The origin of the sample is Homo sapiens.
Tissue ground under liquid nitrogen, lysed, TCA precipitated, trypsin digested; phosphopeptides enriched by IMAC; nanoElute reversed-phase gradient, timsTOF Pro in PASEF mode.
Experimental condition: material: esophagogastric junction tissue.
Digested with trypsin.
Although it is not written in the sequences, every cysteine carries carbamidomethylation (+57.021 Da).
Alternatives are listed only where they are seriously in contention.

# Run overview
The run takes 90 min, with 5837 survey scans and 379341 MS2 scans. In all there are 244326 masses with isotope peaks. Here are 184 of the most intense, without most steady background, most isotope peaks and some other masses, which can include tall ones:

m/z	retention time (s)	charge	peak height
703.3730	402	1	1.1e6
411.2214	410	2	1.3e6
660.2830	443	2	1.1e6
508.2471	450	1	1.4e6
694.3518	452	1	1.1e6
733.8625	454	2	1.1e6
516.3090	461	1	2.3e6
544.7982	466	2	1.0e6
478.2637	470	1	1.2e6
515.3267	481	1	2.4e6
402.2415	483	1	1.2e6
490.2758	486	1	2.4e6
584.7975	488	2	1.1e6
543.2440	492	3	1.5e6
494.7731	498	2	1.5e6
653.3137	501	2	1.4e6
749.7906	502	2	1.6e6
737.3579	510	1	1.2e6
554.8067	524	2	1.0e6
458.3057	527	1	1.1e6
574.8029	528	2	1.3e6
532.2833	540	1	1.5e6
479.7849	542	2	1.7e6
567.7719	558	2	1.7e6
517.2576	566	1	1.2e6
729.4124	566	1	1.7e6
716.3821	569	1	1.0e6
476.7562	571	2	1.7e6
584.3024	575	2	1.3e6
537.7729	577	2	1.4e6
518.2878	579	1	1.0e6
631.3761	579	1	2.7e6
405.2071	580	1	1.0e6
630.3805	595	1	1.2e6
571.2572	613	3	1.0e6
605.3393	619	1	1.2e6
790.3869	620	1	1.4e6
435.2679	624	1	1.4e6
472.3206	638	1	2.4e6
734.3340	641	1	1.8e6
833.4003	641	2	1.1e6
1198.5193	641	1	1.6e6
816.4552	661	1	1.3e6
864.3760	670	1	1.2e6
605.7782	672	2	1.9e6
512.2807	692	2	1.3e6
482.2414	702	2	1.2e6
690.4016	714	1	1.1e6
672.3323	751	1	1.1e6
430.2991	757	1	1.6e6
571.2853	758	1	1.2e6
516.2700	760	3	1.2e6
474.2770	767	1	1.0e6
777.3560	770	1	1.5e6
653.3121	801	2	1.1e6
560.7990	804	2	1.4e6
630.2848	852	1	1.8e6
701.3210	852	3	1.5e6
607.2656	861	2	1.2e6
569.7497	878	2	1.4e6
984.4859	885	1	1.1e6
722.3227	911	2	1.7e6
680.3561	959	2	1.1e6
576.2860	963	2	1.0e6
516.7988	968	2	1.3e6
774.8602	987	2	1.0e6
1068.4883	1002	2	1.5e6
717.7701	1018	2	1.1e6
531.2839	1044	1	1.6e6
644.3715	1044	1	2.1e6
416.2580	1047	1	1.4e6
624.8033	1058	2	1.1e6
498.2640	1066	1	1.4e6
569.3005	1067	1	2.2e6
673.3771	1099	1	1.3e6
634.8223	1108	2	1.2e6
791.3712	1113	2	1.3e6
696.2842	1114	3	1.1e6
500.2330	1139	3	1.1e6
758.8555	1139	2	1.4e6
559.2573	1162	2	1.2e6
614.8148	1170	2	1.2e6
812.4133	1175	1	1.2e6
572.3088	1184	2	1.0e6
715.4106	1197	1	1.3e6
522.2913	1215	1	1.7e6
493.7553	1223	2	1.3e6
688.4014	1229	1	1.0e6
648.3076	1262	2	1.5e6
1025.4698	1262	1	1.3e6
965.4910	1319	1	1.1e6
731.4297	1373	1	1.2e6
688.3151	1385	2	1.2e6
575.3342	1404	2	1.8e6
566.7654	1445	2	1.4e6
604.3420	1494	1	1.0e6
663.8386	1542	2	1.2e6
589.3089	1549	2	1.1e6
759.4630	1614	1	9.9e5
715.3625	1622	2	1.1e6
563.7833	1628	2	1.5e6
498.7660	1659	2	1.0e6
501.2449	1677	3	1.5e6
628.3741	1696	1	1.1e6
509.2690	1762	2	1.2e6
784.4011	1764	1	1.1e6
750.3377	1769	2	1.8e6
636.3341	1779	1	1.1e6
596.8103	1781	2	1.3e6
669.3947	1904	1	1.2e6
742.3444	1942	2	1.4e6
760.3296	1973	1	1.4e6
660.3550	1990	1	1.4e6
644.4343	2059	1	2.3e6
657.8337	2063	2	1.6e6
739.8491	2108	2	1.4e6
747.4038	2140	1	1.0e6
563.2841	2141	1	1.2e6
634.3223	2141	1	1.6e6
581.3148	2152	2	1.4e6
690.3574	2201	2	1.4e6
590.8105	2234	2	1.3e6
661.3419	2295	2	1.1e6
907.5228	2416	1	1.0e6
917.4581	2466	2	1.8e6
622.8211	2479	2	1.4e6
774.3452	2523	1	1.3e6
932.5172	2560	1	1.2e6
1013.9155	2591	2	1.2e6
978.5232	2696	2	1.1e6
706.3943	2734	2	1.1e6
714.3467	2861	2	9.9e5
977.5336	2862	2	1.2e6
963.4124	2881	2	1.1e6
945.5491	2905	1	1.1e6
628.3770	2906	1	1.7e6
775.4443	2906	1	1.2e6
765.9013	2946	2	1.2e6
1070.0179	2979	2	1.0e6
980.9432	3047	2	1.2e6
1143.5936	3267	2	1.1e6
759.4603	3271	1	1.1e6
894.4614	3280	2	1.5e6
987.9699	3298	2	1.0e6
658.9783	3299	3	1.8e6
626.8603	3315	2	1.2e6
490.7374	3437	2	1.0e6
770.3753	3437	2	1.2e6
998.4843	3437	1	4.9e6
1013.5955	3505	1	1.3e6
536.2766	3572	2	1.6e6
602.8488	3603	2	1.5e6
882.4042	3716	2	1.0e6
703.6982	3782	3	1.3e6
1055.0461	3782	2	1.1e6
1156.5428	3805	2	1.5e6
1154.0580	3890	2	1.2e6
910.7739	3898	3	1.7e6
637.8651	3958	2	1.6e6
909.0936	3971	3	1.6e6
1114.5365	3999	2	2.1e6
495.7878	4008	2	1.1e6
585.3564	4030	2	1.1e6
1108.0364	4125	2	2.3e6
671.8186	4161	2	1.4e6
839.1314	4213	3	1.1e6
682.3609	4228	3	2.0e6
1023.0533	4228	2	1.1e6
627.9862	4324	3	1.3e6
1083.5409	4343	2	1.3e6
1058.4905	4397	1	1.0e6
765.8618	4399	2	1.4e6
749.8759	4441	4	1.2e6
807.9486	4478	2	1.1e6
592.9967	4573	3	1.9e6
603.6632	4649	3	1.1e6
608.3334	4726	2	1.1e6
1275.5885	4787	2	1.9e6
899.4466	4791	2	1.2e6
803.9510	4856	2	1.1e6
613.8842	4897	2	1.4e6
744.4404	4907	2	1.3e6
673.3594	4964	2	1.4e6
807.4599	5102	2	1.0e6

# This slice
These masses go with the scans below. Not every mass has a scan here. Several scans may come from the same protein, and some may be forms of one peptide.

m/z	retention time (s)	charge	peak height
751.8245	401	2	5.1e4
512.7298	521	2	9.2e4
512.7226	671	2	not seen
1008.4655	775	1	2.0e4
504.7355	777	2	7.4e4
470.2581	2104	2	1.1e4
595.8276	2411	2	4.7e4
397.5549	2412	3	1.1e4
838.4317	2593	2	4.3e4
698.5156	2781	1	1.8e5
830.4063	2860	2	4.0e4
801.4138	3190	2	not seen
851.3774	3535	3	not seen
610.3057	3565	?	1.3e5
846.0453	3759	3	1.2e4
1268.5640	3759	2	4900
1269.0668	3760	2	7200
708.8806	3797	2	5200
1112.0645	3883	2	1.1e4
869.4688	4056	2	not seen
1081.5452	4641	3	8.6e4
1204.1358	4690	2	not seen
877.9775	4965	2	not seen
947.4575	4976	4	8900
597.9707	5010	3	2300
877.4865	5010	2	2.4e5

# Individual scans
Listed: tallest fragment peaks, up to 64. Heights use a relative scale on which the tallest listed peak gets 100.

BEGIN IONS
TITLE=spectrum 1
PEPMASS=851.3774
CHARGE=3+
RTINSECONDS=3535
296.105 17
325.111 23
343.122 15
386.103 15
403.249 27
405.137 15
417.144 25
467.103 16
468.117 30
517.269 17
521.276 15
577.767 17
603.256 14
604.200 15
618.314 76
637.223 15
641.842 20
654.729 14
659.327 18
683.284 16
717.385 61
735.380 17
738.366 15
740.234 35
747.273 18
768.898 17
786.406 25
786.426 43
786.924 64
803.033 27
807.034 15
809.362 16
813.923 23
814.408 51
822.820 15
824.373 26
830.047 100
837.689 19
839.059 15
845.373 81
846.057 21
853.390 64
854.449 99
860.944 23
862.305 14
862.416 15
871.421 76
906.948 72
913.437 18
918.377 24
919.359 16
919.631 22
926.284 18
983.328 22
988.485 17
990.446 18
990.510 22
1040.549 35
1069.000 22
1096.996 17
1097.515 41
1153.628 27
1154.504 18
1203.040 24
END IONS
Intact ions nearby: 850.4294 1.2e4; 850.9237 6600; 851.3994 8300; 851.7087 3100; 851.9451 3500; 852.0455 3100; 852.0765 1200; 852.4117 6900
ID: M[+15.9949]PDGCYADGTWELSVHVTDLNR - 99%
Matched peaks:
417.14 b4
517.27 y4
618.31 y5
641.84 y11++
717.39 y6
740.23 b6
747.27 b7-CH4SO
813.92 y14++
830.05 parent-CH4SO+++
845.37 parent-H2O+++
854.45 y7
862.31 b8-CH4SO
862.42 y15-H2O++
871.42 y15++
906.95 y16++
918.38 b16++
926.28 b8
983.33 b9
988.49 y17++
1040.55 y9
1097.00 y19++
1153.63 y10
1154.50 y20++
1203.04 y21++

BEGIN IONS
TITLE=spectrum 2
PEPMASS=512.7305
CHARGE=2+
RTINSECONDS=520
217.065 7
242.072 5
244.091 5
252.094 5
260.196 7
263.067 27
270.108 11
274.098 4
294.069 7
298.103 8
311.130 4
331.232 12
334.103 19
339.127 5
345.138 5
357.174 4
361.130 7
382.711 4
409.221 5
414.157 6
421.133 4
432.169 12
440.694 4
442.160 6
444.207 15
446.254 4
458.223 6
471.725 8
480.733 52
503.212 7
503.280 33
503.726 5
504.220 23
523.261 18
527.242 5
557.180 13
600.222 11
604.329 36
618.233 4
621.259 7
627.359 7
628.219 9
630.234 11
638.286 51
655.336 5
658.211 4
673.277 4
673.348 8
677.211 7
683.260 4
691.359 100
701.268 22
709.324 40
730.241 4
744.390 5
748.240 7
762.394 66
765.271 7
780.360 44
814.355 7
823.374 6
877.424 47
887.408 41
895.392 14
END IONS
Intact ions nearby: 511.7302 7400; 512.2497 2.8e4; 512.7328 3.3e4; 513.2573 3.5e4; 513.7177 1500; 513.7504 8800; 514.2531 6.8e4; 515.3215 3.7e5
ID: M[+15.9949]DASTGDAIK - 99%
Matched peaks:
244.09 internal GDA
260.20 y2
263.07 b2
270.11 b3-CH4SO
331.23 y3
334.10 b3
345.14 internal TGDA
357.17 internal GDAI
421.13 b4
446.25 y4
480.73 parent-CH4SO++
503.28 y5
503.73 parent-H2O++
504.22 parent-NH3++
604.33 y6
630.23 b7-CH4SO
673.35 y7-H2O
691.36 y7
701.27 b8-CH4SO
744.39 y8-H2O
762.39 y8
765.27 b8
814.36 b9-CH4SO
877.42 y9

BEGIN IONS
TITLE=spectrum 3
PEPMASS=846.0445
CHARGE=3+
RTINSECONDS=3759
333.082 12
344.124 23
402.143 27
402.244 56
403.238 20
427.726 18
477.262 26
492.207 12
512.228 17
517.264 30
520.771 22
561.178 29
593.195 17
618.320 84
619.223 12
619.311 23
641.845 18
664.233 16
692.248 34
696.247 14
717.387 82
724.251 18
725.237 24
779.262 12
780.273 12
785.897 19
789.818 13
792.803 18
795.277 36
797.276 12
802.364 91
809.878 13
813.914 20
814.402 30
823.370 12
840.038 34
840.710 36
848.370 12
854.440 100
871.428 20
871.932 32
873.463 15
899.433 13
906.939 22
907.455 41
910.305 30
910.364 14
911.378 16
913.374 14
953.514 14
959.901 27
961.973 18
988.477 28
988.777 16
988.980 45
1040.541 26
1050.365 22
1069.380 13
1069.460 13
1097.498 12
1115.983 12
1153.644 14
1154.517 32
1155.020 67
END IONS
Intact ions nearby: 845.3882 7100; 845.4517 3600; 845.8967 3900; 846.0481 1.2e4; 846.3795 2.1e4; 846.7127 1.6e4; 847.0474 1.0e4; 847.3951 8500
Against scan 1, this peptide measures about 16.00 Da lighter. Recurring here: scan 1's y9, y10, y11++, y14++, y15++, y16++, y17++ and y20++. Moved by the same mass, divided by the ion's charge: that scan's b6 to 724.25, b8 to 910.31, b16++ to 910.36.
ID: MPDGCYADGTWELSVHVTDLNR - 98%
Matched peaks:
344.12 b3
402.24 y3
427.73 y7++
477.26 y8++
517.26 y4
520.77 y9++
561.18 b5
618.32 y5
641.85 y11++
696.25 a6
717.39 y6
724.25 b6
795.28 b7
802.36 y21+++
813.91 y14++
840.04 parent-H2O+++
854.44 y7
871.43 y15++
871.93 y15++ M+1
906.94 y16++
910.31 b8
910.36 b16++
953.51 y8
959.90 b17++
988.48 y17++
988.98 y17++ M+1
1040.54 y9
1050.37 b10-H2O
1153.64 y10
1154.52 y20++
1155.02 y20++ M+1

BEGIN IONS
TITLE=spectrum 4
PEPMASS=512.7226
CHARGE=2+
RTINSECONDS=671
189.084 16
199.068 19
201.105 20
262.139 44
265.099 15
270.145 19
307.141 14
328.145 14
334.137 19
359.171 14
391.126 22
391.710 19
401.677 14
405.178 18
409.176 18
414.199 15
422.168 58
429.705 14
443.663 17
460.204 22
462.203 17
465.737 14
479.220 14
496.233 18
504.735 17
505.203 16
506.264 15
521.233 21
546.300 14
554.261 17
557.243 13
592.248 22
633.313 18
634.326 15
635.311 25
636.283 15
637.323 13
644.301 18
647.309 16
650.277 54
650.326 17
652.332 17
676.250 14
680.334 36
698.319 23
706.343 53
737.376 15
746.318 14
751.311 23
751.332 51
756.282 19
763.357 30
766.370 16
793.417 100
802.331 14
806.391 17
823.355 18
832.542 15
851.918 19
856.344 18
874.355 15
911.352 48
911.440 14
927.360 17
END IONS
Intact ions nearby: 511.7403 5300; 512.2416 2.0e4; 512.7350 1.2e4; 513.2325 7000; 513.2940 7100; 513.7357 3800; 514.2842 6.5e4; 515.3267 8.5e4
ID: ICTEVDCK - 99%
Matched peaks:
307.14 y2
422.17 y3
521.23 y4
650.28 y5
911.35 y7

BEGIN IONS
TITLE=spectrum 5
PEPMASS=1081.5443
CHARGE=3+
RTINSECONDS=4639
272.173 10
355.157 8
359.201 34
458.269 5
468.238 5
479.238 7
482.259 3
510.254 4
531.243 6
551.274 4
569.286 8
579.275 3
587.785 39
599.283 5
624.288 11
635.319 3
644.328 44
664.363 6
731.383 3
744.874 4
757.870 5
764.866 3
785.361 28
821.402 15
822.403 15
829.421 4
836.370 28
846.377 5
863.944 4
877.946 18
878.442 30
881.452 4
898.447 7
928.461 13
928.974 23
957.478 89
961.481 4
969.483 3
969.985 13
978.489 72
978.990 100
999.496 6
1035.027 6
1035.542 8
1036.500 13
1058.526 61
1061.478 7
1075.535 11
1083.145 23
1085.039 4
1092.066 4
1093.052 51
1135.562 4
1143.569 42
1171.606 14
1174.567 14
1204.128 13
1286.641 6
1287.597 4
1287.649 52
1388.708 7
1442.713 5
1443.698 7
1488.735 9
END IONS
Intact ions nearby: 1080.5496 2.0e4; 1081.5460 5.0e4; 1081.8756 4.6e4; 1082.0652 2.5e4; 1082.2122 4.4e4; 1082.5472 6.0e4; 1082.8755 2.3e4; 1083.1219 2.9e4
ID: MQHLNPDPQLIPEQITTDITPECLVSPR - 99%
Matched peaks:
272.17 y2
355.16 internal PEQ
359.20 y3
458.27 y4
479.24 y8++
510.25 b4
531.24 b9++
579.28 b10-NH3++
587.79 b10++
599.28 internal PECLV
624.29 b5
635.32 b11-H2O++
644.33 b11++
664.36 internal PDPQLI
731.38 y6
744.87 y13++
821.40 b14++
836.37 b7
877.95 b15++
878.44 b15++ M+1
928.46 b16++
957.48 y8
969.48 y17-H2O++
969.99 b17-H2O++
978.49 y17++
978.99 b17++
1035.03 y18++
1036.50 b18++
1058.53 y9
1061.48 b9
1075.54 parent-H2O+++
1093.05 b19++
1143.57 b20++
1171.61 y10
1174.57 b10
1204.13 y21++
1286.64 y11
1287.65 b11
1442.71 b25++
1488.74 y13

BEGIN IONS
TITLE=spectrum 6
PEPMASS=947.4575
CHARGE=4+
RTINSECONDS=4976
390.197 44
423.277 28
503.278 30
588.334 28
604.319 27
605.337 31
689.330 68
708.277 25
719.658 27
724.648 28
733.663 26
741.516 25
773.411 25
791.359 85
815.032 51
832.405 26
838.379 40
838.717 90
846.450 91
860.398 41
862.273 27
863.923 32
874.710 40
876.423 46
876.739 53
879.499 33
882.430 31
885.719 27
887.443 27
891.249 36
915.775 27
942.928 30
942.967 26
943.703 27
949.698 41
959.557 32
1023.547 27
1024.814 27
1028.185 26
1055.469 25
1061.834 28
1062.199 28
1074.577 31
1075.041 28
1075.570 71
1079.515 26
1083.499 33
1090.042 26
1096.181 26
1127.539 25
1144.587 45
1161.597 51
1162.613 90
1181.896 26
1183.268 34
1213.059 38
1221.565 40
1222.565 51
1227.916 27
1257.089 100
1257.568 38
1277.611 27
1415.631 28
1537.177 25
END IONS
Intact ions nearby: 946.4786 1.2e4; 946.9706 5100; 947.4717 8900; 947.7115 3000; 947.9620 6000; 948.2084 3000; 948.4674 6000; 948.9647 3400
ID: LSIMTSENHLNNSDKEVDEVDAALSDLEITLEGGK - 90%
Matched peaks:
390.20 y4
503.28 y5
604.32 y6
719.66 b19+++
838.38 b23+++
838.72 b23+++ M+1
846.45 y8
876.42 b8
942.97 parent-H2O++++
959.56 y9
1061.83 b29+++
1074.58 y10
1144.59 y11-NH3
1161.60 y11
1213.06 b22-NH3++
1221.57 b22++
1222.57 b11-H2O
1257.09 b23++

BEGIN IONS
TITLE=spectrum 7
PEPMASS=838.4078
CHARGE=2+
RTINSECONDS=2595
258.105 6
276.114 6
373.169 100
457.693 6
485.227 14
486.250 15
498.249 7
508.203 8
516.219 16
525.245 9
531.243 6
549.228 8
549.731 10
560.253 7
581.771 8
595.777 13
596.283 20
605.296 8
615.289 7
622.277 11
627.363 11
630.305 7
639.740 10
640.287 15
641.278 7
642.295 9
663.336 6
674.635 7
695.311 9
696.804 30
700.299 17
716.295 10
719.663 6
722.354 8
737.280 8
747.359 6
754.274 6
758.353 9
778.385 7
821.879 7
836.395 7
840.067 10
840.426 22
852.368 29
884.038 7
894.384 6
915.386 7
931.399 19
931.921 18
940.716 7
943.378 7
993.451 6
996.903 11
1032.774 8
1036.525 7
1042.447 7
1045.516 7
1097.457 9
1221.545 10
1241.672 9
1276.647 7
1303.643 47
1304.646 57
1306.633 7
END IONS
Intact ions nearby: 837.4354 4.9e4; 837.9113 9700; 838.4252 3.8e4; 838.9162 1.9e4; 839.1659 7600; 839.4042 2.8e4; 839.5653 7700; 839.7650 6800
ID: M[+15.9949]QHLNPDPQLIPEQ - 75%
Matched peaks:
258.11 y2-H2O
276.11 y2
373.17 y3
486.25 y4
595.78 b10++
622.28 b5-H2O
640.29 b5
852.37 b7
931.40 b8-H2O
1036.53 y9
1303.64 b11
1304.65 b11 M+1

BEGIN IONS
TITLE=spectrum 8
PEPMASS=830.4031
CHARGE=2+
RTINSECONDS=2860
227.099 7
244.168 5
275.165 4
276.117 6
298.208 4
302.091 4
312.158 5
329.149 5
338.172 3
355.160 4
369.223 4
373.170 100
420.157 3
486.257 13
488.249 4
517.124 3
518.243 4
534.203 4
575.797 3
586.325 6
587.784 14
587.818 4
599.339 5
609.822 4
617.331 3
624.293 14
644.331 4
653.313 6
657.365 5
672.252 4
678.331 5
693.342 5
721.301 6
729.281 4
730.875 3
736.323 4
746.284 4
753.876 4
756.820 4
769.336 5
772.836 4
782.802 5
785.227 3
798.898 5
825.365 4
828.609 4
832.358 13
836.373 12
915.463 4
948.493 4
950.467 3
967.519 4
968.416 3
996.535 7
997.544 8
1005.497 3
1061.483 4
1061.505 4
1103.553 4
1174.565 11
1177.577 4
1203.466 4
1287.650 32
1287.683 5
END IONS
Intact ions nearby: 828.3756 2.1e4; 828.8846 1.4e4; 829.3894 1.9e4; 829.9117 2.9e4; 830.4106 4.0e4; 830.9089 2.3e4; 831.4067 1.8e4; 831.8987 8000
Compared with scan 5, the neutral mass is about 1582.82 Da lighter. The peaks in common include that scan's b5, b7, b9, b10, b10++, b11 and b11++.
ID: MQHLNPDPQLIPEQ - 90%
Matched peaks:
276.12 y2
355.16 y3-H2O
373.17 y3
486.26 y4
587.78 b10++
599.34 y5
624.29 b5
644.33 b11++
836.37 b7
1061.48 b9
1174.57 b10
1287.65 b11

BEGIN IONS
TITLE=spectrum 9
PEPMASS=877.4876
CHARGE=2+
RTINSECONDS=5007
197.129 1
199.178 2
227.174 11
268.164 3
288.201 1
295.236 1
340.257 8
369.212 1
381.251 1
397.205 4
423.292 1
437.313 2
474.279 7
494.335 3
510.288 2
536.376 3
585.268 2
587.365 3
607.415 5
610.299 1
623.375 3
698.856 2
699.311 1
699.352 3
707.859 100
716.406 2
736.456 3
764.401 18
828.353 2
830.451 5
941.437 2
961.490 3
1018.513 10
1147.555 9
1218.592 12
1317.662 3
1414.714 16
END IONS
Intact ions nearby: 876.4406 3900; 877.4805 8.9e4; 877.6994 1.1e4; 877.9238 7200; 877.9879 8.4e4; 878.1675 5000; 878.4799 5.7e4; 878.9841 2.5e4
ID: LLIPVAEGMNEIWLR - 99%
Matched peaks:
197.13 internal PV
199.18 a2
227.17 b2
268.16 internal PVA
288.20 y2
340.26 b3
381.25 internal IPVA
397.21 internal PVAE
423.29 internal LIPV
437.31 b4
474.28 y3
536.38 b5
585.27 internal PVAEGM
587.37 y4
607.42 b6
698.86 y12-H2O++
699.35 y12-NH3++
707.86 y12++
716.41 y5
736.46 b7
764.40 y13++
830.45 y6
961.49 y7
1018.51 y8
1147.56 y9
1218.59 y10
1317.66 y11
1414.71 y12

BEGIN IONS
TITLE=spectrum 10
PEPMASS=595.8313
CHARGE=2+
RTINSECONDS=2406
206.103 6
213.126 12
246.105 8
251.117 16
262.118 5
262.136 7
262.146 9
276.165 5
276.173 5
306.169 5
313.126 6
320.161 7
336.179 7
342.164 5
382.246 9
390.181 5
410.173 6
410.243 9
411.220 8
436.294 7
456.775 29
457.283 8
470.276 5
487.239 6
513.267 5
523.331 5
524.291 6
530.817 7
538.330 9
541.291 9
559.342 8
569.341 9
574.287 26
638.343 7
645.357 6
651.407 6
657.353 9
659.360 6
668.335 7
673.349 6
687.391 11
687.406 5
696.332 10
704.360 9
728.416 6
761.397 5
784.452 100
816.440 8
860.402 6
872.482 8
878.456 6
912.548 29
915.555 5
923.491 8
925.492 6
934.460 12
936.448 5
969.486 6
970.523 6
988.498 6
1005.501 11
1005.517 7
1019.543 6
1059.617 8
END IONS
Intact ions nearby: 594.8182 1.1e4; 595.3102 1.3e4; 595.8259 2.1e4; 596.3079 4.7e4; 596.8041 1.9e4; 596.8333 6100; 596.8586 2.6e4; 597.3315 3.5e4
ID: MFKPQALLDK - 99%
Matched peaks:
251.12 a2
262.14 y2
390.18 b3-NH3
456.78 y8++
487.24 b4-NH3
559.34 y5
687.41 y6
784.45 y7
816.44 b7
912.55 y8
1059.62 y9

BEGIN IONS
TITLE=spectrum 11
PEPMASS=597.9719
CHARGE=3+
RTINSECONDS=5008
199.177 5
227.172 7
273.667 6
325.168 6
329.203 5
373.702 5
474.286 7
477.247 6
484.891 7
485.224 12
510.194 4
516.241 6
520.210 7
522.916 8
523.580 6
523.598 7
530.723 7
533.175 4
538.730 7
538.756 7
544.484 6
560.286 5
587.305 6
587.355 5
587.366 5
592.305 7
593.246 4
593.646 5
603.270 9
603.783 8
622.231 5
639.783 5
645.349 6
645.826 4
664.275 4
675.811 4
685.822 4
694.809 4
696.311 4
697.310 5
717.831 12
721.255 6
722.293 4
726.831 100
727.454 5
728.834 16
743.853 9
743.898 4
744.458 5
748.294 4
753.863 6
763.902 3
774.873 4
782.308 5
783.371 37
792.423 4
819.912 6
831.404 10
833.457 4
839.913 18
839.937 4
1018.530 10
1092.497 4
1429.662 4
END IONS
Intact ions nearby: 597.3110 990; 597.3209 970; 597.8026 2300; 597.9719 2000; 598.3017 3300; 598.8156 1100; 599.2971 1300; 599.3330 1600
Against scan 9, the neutral mass is about 37.93 Da heavier. Recurring here: that scan's b2, y3, y4 and y8. Shifted by that mass, divided by the ion's charge: that scan's y12++ to 726.83, y13++ to 783.37.
ID: LLIPVAEGMNEIWLR with a calcium ion in place of two protons (+37.947 Da) (unlocalised) - 90%
Matched peaks:
199.18 a2
227.17 b2
474.29 y3
484.89 y12+++
485.22 y12+++ M+1
587.37 y4
592.31 parent-NH3+++
593.25 y9++
717.83 y12-H2O++
726.83 y12++
774.87 y13-NH3++
783.37 y13++
831.40 y14-NH3++
839.91 y14++
1018.53 y8

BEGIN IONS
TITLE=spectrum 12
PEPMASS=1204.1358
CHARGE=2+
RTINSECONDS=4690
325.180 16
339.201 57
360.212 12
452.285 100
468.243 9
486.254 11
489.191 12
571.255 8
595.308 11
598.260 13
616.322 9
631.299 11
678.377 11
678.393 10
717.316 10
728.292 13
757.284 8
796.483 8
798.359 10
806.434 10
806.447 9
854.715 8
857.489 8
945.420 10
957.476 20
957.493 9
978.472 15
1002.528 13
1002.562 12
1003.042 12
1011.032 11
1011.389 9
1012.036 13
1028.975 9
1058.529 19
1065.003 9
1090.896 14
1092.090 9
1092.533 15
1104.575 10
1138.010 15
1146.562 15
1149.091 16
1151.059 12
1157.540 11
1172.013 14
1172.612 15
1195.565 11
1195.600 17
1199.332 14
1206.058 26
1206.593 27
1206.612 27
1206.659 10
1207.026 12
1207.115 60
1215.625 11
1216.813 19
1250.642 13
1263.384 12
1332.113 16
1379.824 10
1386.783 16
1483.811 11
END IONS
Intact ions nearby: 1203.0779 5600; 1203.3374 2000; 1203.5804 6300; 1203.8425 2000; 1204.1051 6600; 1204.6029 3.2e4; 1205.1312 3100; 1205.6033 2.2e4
Against scan 5, this peptide measures about 835.35 Da lighter. Shared peaks include scan 5's y8, y9 and y17++. Moved by the same mass: that scan's b11 to 452.29 (b4 here).
ID: PQLIPEQITTDITPECLVSPR - 85%
Matched peaks:
339.20 b3
452.29 b4
468.24 internal IPEQ
678.38 b6
806.43 b7
957.48 y8
978.47 y17++
1002.56 b9-H2O
1058.53 y9
1104.58 b10-NH3
1195.60 parent-NH3++

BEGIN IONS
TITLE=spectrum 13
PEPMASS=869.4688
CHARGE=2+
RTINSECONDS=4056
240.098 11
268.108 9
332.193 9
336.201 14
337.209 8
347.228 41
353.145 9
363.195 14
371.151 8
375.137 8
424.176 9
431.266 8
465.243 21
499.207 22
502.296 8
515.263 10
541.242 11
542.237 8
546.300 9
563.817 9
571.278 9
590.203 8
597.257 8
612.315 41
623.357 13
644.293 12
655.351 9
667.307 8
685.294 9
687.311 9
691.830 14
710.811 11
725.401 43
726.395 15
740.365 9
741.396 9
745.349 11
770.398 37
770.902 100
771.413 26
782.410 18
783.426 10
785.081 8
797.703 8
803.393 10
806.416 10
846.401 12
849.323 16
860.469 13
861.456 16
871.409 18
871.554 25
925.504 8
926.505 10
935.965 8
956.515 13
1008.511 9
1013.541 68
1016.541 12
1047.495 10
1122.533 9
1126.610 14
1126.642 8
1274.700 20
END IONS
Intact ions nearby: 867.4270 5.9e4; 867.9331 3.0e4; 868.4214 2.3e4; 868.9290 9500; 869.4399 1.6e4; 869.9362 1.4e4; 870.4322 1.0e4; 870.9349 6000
ID: VVHEFIGGYIFLSTR - 99%
Matched peaks:
336.20 b3
363.20 y3
465.24 b4
563.82 y10++
612.32 b5
623.36 y5
725.40 b6
770.40 y13++
782.41 b7
860.47 parent-H2O++
956.52 y8
1013.54 y9
1126.61 y10

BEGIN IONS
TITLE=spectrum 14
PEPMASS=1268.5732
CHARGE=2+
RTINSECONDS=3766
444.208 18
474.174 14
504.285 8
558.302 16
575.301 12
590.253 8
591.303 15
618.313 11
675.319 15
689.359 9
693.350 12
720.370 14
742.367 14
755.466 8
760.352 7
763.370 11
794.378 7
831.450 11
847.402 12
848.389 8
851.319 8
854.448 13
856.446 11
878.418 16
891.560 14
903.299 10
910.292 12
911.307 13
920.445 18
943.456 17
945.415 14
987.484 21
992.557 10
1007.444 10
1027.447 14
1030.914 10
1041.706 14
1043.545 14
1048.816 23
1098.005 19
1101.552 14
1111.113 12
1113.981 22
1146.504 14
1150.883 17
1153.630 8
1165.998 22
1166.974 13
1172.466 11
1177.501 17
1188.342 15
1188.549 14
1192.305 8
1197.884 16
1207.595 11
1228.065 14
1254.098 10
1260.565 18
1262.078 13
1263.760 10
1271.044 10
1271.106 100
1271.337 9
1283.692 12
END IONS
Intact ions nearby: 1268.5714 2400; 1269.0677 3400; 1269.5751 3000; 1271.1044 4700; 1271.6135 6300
The same neutral mass as scan 3, at another charge and at about the same time. Recurring here: scan 3's b8, y5, y7 and y10.
ID: MPDGCYADGTWELSVHVTDLNR - 60%
Matched peaks:
618.31 y5
854.45 y7
910.29 b8
1153.63 y10

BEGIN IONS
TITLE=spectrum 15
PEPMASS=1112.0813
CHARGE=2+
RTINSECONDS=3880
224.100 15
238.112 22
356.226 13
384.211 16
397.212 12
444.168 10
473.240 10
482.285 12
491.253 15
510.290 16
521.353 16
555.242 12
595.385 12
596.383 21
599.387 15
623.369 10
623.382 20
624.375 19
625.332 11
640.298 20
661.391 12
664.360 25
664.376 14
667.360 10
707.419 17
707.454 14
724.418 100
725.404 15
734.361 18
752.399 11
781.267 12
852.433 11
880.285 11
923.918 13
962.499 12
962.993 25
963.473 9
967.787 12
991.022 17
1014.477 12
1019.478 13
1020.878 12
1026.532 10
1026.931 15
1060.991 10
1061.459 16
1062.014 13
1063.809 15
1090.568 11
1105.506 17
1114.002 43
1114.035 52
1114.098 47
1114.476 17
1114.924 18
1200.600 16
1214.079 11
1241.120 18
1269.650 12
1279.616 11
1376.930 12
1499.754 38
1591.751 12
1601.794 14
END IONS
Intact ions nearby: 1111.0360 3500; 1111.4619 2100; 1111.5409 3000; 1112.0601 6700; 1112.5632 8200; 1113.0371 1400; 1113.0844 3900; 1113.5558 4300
ID: LEGPLITPGSGSIYSSPGLYSK - 55%
Matched peaks:
397.21 b4
510.29 b5
595.39 a6
623.38 b6
664.36 y6
724.42 b7
734.36 y7-NH3
962.50 y19++
962.99 y19++ M+1
991.02 y20++
1499.75 y15

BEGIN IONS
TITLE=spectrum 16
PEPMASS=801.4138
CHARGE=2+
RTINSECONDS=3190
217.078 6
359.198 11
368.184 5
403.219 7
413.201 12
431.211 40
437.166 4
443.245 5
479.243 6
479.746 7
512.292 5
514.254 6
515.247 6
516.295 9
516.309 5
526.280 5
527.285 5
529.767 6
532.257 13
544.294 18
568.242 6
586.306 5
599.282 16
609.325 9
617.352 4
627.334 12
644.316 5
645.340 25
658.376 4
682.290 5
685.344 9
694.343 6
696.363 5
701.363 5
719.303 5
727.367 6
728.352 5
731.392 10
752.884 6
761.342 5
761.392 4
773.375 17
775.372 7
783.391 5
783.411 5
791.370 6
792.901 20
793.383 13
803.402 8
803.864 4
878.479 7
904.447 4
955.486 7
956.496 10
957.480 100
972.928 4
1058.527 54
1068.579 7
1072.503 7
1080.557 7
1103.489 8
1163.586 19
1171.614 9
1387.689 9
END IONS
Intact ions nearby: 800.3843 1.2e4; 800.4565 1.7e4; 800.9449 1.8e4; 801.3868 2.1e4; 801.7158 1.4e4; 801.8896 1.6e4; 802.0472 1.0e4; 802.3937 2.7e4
Against scan 5, this peptide measures about 1640.80 Da lighter. Recurring here: that scan's y3, y6, y8, y8++, y9 and y10.
ID: ITTDITPECLVSPR - 90%
Matched peaks:
359.20 y3
403.22 a4
413.20 b4-H2O
431.21 b4
479.24 y8++
479.75 y8++ M+1
526.28 b5-H2O
529.77 y9++
544.29 b5
586.31 y10++
599.28 internal PECLV
617.35 a6
627.33 b6-H2O
645.34 b6
685.34 y12-H2O++
694.34 y12++
731.39 y6
792.90 parent-NH3++
957.48 y8
1058.53 y9
1171.61 y10
1387.69 y12

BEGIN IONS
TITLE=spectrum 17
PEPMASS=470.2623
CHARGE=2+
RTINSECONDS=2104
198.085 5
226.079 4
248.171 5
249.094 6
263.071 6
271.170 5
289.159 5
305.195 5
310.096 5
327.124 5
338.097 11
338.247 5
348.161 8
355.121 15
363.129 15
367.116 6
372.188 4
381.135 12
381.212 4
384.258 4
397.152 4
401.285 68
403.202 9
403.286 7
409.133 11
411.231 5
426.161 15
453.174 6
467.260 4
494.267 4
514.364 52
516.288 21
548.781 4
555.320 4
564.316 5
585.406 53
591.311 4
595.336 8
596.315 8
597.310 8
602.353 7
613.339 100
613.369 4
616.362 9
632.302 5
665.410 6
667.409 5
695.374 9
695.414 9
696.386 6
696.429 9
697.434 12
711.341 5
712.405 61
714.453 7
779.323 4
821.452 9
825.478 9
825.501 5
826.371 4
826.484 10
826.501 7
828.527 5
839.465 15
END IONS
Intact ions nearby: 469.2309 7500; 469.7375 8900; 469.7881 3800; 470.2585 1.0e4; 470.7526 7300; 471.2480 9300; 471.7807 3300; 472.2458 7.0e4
ID: [-18.0106]-ENEALLLR - 45%
Matched peaks:
198.09 a2
226.08 b2
327.12 a3
338.10 b3-NH3
355.12 b3
384.26 y3-NH3
401.29 y3
409.13 b4-NH3
426.16 b4
514.36 y4
585.41 y5
696.43 y6-H2O
697.43 y6-NH3
714.45 y6

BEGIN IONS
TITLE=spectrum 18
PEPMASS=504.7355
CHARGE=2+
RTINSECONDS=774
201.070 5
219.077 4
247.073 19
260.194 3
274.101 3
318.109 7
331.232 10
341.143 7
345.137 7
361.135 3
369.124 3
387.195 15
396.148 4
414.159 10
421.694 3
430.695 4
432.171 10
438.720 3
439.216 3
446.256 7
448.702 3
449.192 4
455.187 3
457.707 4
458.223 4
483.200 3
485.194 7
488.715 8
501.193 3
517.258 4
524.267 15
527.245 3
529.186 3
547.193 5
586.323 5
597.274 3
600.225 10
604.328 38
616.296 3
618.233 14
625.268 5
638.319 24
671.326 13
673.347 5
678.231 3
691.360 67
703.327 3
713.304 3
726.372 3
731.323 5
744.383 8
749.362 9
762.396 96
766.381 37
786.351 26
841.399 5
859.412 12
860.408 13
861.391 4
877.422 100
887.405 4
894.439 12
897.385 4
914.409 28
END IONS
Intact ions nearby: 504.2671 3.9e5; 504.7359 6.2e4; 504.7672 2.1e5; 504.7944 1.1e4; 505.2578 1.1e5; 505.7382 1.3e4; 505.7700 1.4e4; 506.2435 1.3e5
Relative to scan 2, the neutral mass is about 15.99 Da lighter. Shared peaks include that scan's y2, y3, y4, y6, y7, y8 and y9. Shifted by that mass: scan 2's b2 to 247.07, b3 to 318.11.
ID: MDASTGDAIK - 99%
Matched peaks:
219.08 a2
247.07 b2
260.19 y2
274.10 internal DAS
318.11 b3
331.23 y3
345.14 internal TGDA
361.14 internal STGD
439.22 y9++
446.26 y4
586.32 y6-H2O
604.33 y6
673.35 y7-H2O
678.23 b7
691.36 y7
744.38 y8-H2O
762.40 y8
859.41 y9-H2O
860.41 y9-H2O M+1
877.42 y9

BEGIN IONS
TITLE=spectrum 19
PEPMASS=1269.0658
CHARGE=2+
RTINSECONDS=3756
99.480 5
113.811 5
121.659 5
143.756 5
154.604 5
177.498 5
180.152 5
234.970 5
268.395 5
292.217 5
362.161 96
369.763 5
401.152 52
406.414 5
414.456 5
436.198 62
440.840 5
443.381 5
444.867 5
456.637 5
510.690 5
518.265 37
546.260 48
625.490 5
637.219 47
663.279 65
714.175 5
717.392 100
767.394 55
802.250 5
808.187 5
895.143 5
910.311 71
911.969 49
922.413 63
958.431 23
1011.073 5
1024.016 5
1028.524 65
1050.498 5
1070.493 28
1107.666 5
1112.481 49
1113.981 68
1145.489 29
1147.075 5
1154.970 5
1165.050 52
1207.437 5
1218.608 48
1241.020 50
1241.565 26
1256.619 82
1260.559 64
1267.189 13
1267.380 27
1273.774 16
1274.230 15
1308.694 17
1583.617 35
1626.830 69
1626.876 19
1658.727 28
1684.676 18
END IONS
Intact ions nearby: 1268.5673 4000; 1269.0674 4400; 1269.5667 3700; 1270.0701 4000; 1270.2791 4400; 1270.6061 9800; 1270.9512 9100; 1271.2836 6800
ID: MPDGCYADGTWELSVHVTDLNR at M+1 - 25%
Matched peaks:
401.15 b4
717.39 y6
910.31 b8
1583.62 b14
1626.83 y14

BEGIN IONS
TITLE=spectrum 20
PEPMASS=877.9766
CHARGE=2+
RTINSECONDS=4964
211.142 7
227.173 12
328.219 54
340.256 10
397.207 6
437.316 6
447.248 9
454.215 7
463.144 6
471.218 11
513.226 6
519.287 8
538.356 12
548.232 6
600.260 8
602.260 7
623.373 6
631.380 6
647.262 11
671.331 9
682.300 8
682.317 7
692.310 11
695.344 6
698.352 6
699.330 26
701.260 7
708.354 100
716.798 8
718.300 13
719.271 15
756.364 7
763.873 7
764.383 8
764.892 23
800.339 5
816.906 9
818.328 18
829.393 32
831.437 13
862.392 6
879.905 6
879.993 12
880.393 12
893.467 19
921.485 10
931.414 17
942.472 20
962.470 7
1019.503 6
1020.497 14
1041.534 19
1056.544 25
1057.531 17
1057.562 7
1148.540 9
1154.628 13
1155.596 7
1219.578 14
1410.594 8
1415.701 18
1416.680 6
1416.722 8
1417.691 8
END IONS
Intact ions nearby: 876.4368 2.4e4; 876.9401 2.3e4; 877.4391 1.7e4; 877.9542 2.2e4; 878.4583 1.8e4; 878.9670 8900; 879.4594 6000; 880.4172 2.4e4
Against scan 9, this peptide measures about 0.98 Da heavier. Recurring here: that scan's b2, b3 and b4. Moved by the same mass: scan 9's y6 to 831.44, y7 to 962.47, y8 to 1019.50, y9 to 1148.54, y10 to 1219.58.
ID: LLIPVAEGMN[+0.9840]EIWLR - 90%
Matched peaks:
227.17 b2
340.26 b3
397.21 internal PVAE
437.32 b4
708.35 y12++
764.89 y13++
831.44 y6
962.47 y7
1019.50 y8
1148.54 y9
1219.58 y10
1415.70 y12

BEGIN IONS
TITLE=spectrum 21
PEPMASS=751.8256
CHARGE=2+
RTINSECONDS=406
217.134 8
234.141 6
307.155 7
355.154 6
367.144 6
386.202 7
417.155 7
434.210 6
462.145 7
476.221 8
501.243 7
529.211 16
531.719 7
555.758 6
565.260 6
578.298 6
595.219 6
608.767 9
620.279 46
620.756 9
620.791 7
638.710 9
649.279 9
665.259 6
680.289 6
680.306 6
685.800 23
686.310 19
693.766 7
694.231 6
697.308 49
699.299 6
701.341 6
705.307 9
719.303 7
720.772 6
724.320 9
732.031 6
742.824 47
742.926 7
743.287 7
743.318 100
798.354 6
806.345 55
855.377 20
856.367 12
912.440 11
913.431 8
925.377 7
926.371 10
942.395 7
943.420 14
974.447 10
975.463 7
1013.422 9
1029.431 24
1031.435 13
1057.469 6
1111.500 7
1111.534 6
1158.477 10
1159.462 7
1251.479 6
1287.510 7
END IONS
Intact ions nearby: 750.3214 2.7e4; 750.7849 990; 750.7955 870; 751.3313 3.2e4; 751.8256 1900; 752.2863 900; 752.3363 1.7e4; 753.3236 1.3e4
ID: SKEESSGTPAHQMN - 99%
Matched peaks:
434.21 internal PAHQ
529.21 y4
620.28 b12++
680.29 y6-NH3
685.80 b13++
697.31 y6
699.30 y13-H2O++
705.31 b7
742.82 parent-H2O++
743.32 parent-NH3++
798.35 y7
806.35 b8
855.38 y8
925.38 y9-NH3
942.40 y9
974.45 b10
1029.43 y10
1111.50 b11
1158.48 y11
1287.51 y12

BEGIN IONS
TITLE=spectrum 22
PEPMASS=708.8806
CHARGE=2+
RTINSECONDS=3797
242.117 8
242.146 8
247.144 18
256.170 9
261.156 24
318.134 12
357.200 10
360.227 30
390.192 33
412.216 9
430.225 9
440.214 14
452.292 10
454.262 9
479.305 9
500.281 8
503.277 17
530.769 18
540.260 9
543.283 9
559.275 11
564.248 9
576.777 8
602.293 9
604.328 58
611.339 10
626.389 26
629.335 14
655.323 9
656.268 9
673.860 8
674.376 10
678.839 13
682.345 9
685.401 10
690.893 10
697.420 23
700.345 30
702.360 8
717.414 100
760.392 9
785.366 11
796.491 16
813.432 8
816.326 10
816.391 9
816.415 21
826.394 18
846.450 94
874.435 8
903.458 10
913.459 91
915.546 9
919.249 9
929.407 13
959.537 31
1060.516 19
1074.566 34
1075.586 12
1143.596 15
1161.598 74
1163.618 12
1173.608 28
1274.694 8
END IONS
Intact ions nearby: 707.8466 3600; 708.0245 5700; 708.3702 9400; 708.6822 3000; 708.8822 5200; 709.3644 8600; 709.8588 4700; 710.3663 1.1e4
Against scan 6, the neutral mass is about 2370.05 Da lighter. The peaks in common include that scan's y4, y5, y6, y8, y9, y10 and y11.
ID: AALSDLEITLEGGK - 99%
Matched peaks:
256.17 b3
261.16 y3
390.19 y4
440.21 b5-H2O
503.28 y5
604.33 y6
629.34 y12-NH3++
682.35 b7-H2O
700.35 b7
717.41 y7
813.43 b8
846.45 y8
959.54 y9
1074.57 y10
1143.60 y11-H2O
1161.60 y11
1274.69 y12

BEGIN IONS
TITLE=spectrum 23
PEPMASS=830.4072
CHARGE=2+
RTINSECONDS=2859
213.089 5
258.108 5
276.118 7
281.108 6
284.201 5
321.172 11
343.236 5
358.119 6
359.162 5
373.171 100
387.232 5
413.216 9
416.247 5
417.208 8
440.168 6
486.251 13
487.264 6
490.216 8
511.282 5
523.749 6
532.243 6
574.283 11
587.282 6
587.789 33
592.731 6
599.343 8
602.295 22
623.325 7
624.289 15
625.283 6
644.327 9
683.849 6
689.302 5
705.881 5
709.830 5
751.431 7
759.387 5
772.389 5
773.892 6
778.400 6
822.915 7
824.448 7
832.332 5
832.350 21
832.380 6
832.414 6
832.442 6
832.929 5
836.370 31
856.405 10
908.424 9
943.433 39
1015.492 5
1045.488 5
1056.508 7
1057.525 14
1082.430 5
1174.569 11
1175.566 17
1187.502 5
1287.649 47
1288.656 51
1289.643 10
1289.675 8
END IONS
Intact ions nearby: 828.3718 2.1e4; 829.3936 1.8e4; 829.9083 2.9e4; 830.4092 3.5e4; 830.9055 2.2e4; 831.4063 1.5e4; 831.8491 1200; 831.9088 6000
The same precursor as scan 8 and at about the same time. Shared peaks include scan 8's b10, b10++, b11, b11++, y2, y3, y4 and y5.
ID: MQHLNPDPQLIPEQ - 90%
Matched peaks:
258.11 y2-H2O
276.12 y2
373.17 y3
486.25 y4
587.79 b10++
599.34 y5
624.29 b5
644.33 b11++
683.85 b12-H2O++
824.45 y7
836.37 b7
1174.57 b10
1287.65 b11
1288.66 b11 M+1

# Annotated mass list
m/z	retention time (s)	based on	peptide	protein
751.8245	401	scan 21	SKEESSGTPAHQMN	FERMT2
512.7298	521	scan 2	M[+15.9949]DASTGDAIK	FERMT2
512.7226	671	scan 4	ICTEVDCK	FERMT2
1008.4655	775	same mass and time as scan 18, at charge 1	MDASTGDAIK	FERMT2
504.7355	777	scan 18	MDASTGDAIK	FERMT2
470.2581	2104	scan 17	[-18.0106]-ENEALLLR (only a guess)	FERMT2, if the peptide is right
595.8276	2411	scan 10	MFKPQALLDK	FERMT2
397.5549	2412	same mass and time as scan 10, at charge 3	MFKPQALLDK	FERMT2
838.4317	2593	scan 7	M[+15.9949]QHLNPDPQLIPEQ (uncertain)	FERMT2, if the peptide is right
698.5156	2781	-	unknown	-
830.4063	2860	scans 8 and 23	MQHLNPDPQLIPEQ	FERMT2
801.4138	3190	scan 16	ITTDITPECLVSPR	FERMT2
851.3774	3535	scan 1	M[+15.9949]PDGCYADGTWELSVHVTDLNR	FERMT2
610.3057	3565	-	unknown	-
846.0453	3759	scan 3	MPDGCYADGTWELSVHVTDLNR	FERMT2
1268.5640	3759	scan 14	MPDGCYADGTWELSVHVTDLNR (uncertain)	FERMT2, if the peptide is right
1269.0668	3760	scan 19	MPDGCYADGTWELSVHVTDLNR at M+1 (only a guess)	FERMT2, if the peptide is right
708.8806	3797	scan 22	AALSDLEITLEGGK	FERMT2
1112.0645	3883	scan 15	LEGPLITPGSGSIYSSPGLYSK (uncertain)	FERMT2, if the peptide is right
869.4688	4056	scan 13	VVHEFIGGYIFLSTR	FERMT2
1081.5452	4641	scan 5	MQHLNPDPQLIPEQITTDITPECLVSPR	FERMT2
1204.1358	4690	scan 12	PQLIPEQITTDITPECLVSPR	FERMT2
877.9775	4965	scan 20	LLIPVAEGMN[+0.9840]EIWLR	FERMT2
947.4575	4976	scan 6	LSIMTSENHLNNSDKEVDEVDAALSDLEITLEGGK	FERMT2
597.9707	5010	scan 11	LLIPVAEGMNEIWLR with a calcium ion in place of two protons (+37.947 Da); the site is not settled	FERMT2
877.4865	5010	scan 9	LLIPVAEGMNEIWLR	FERMT2

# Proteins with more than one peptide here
- Scans 1, 2, 3, 4, 5, 6, 8, 9, 10, 11, 12, 13, 16, 18, 20, 21, 22 and 23: 13 peptides of Fermitin family homolog 2 (FERMT2, Q96AC1). These scans cover residues 8-29, 236-245, 327-361, 409-422, 443-457, 498-525, 596-605 and 637-659 of its 680 residues. Scans 7, 14, 15, 17 and 19 may belong here too.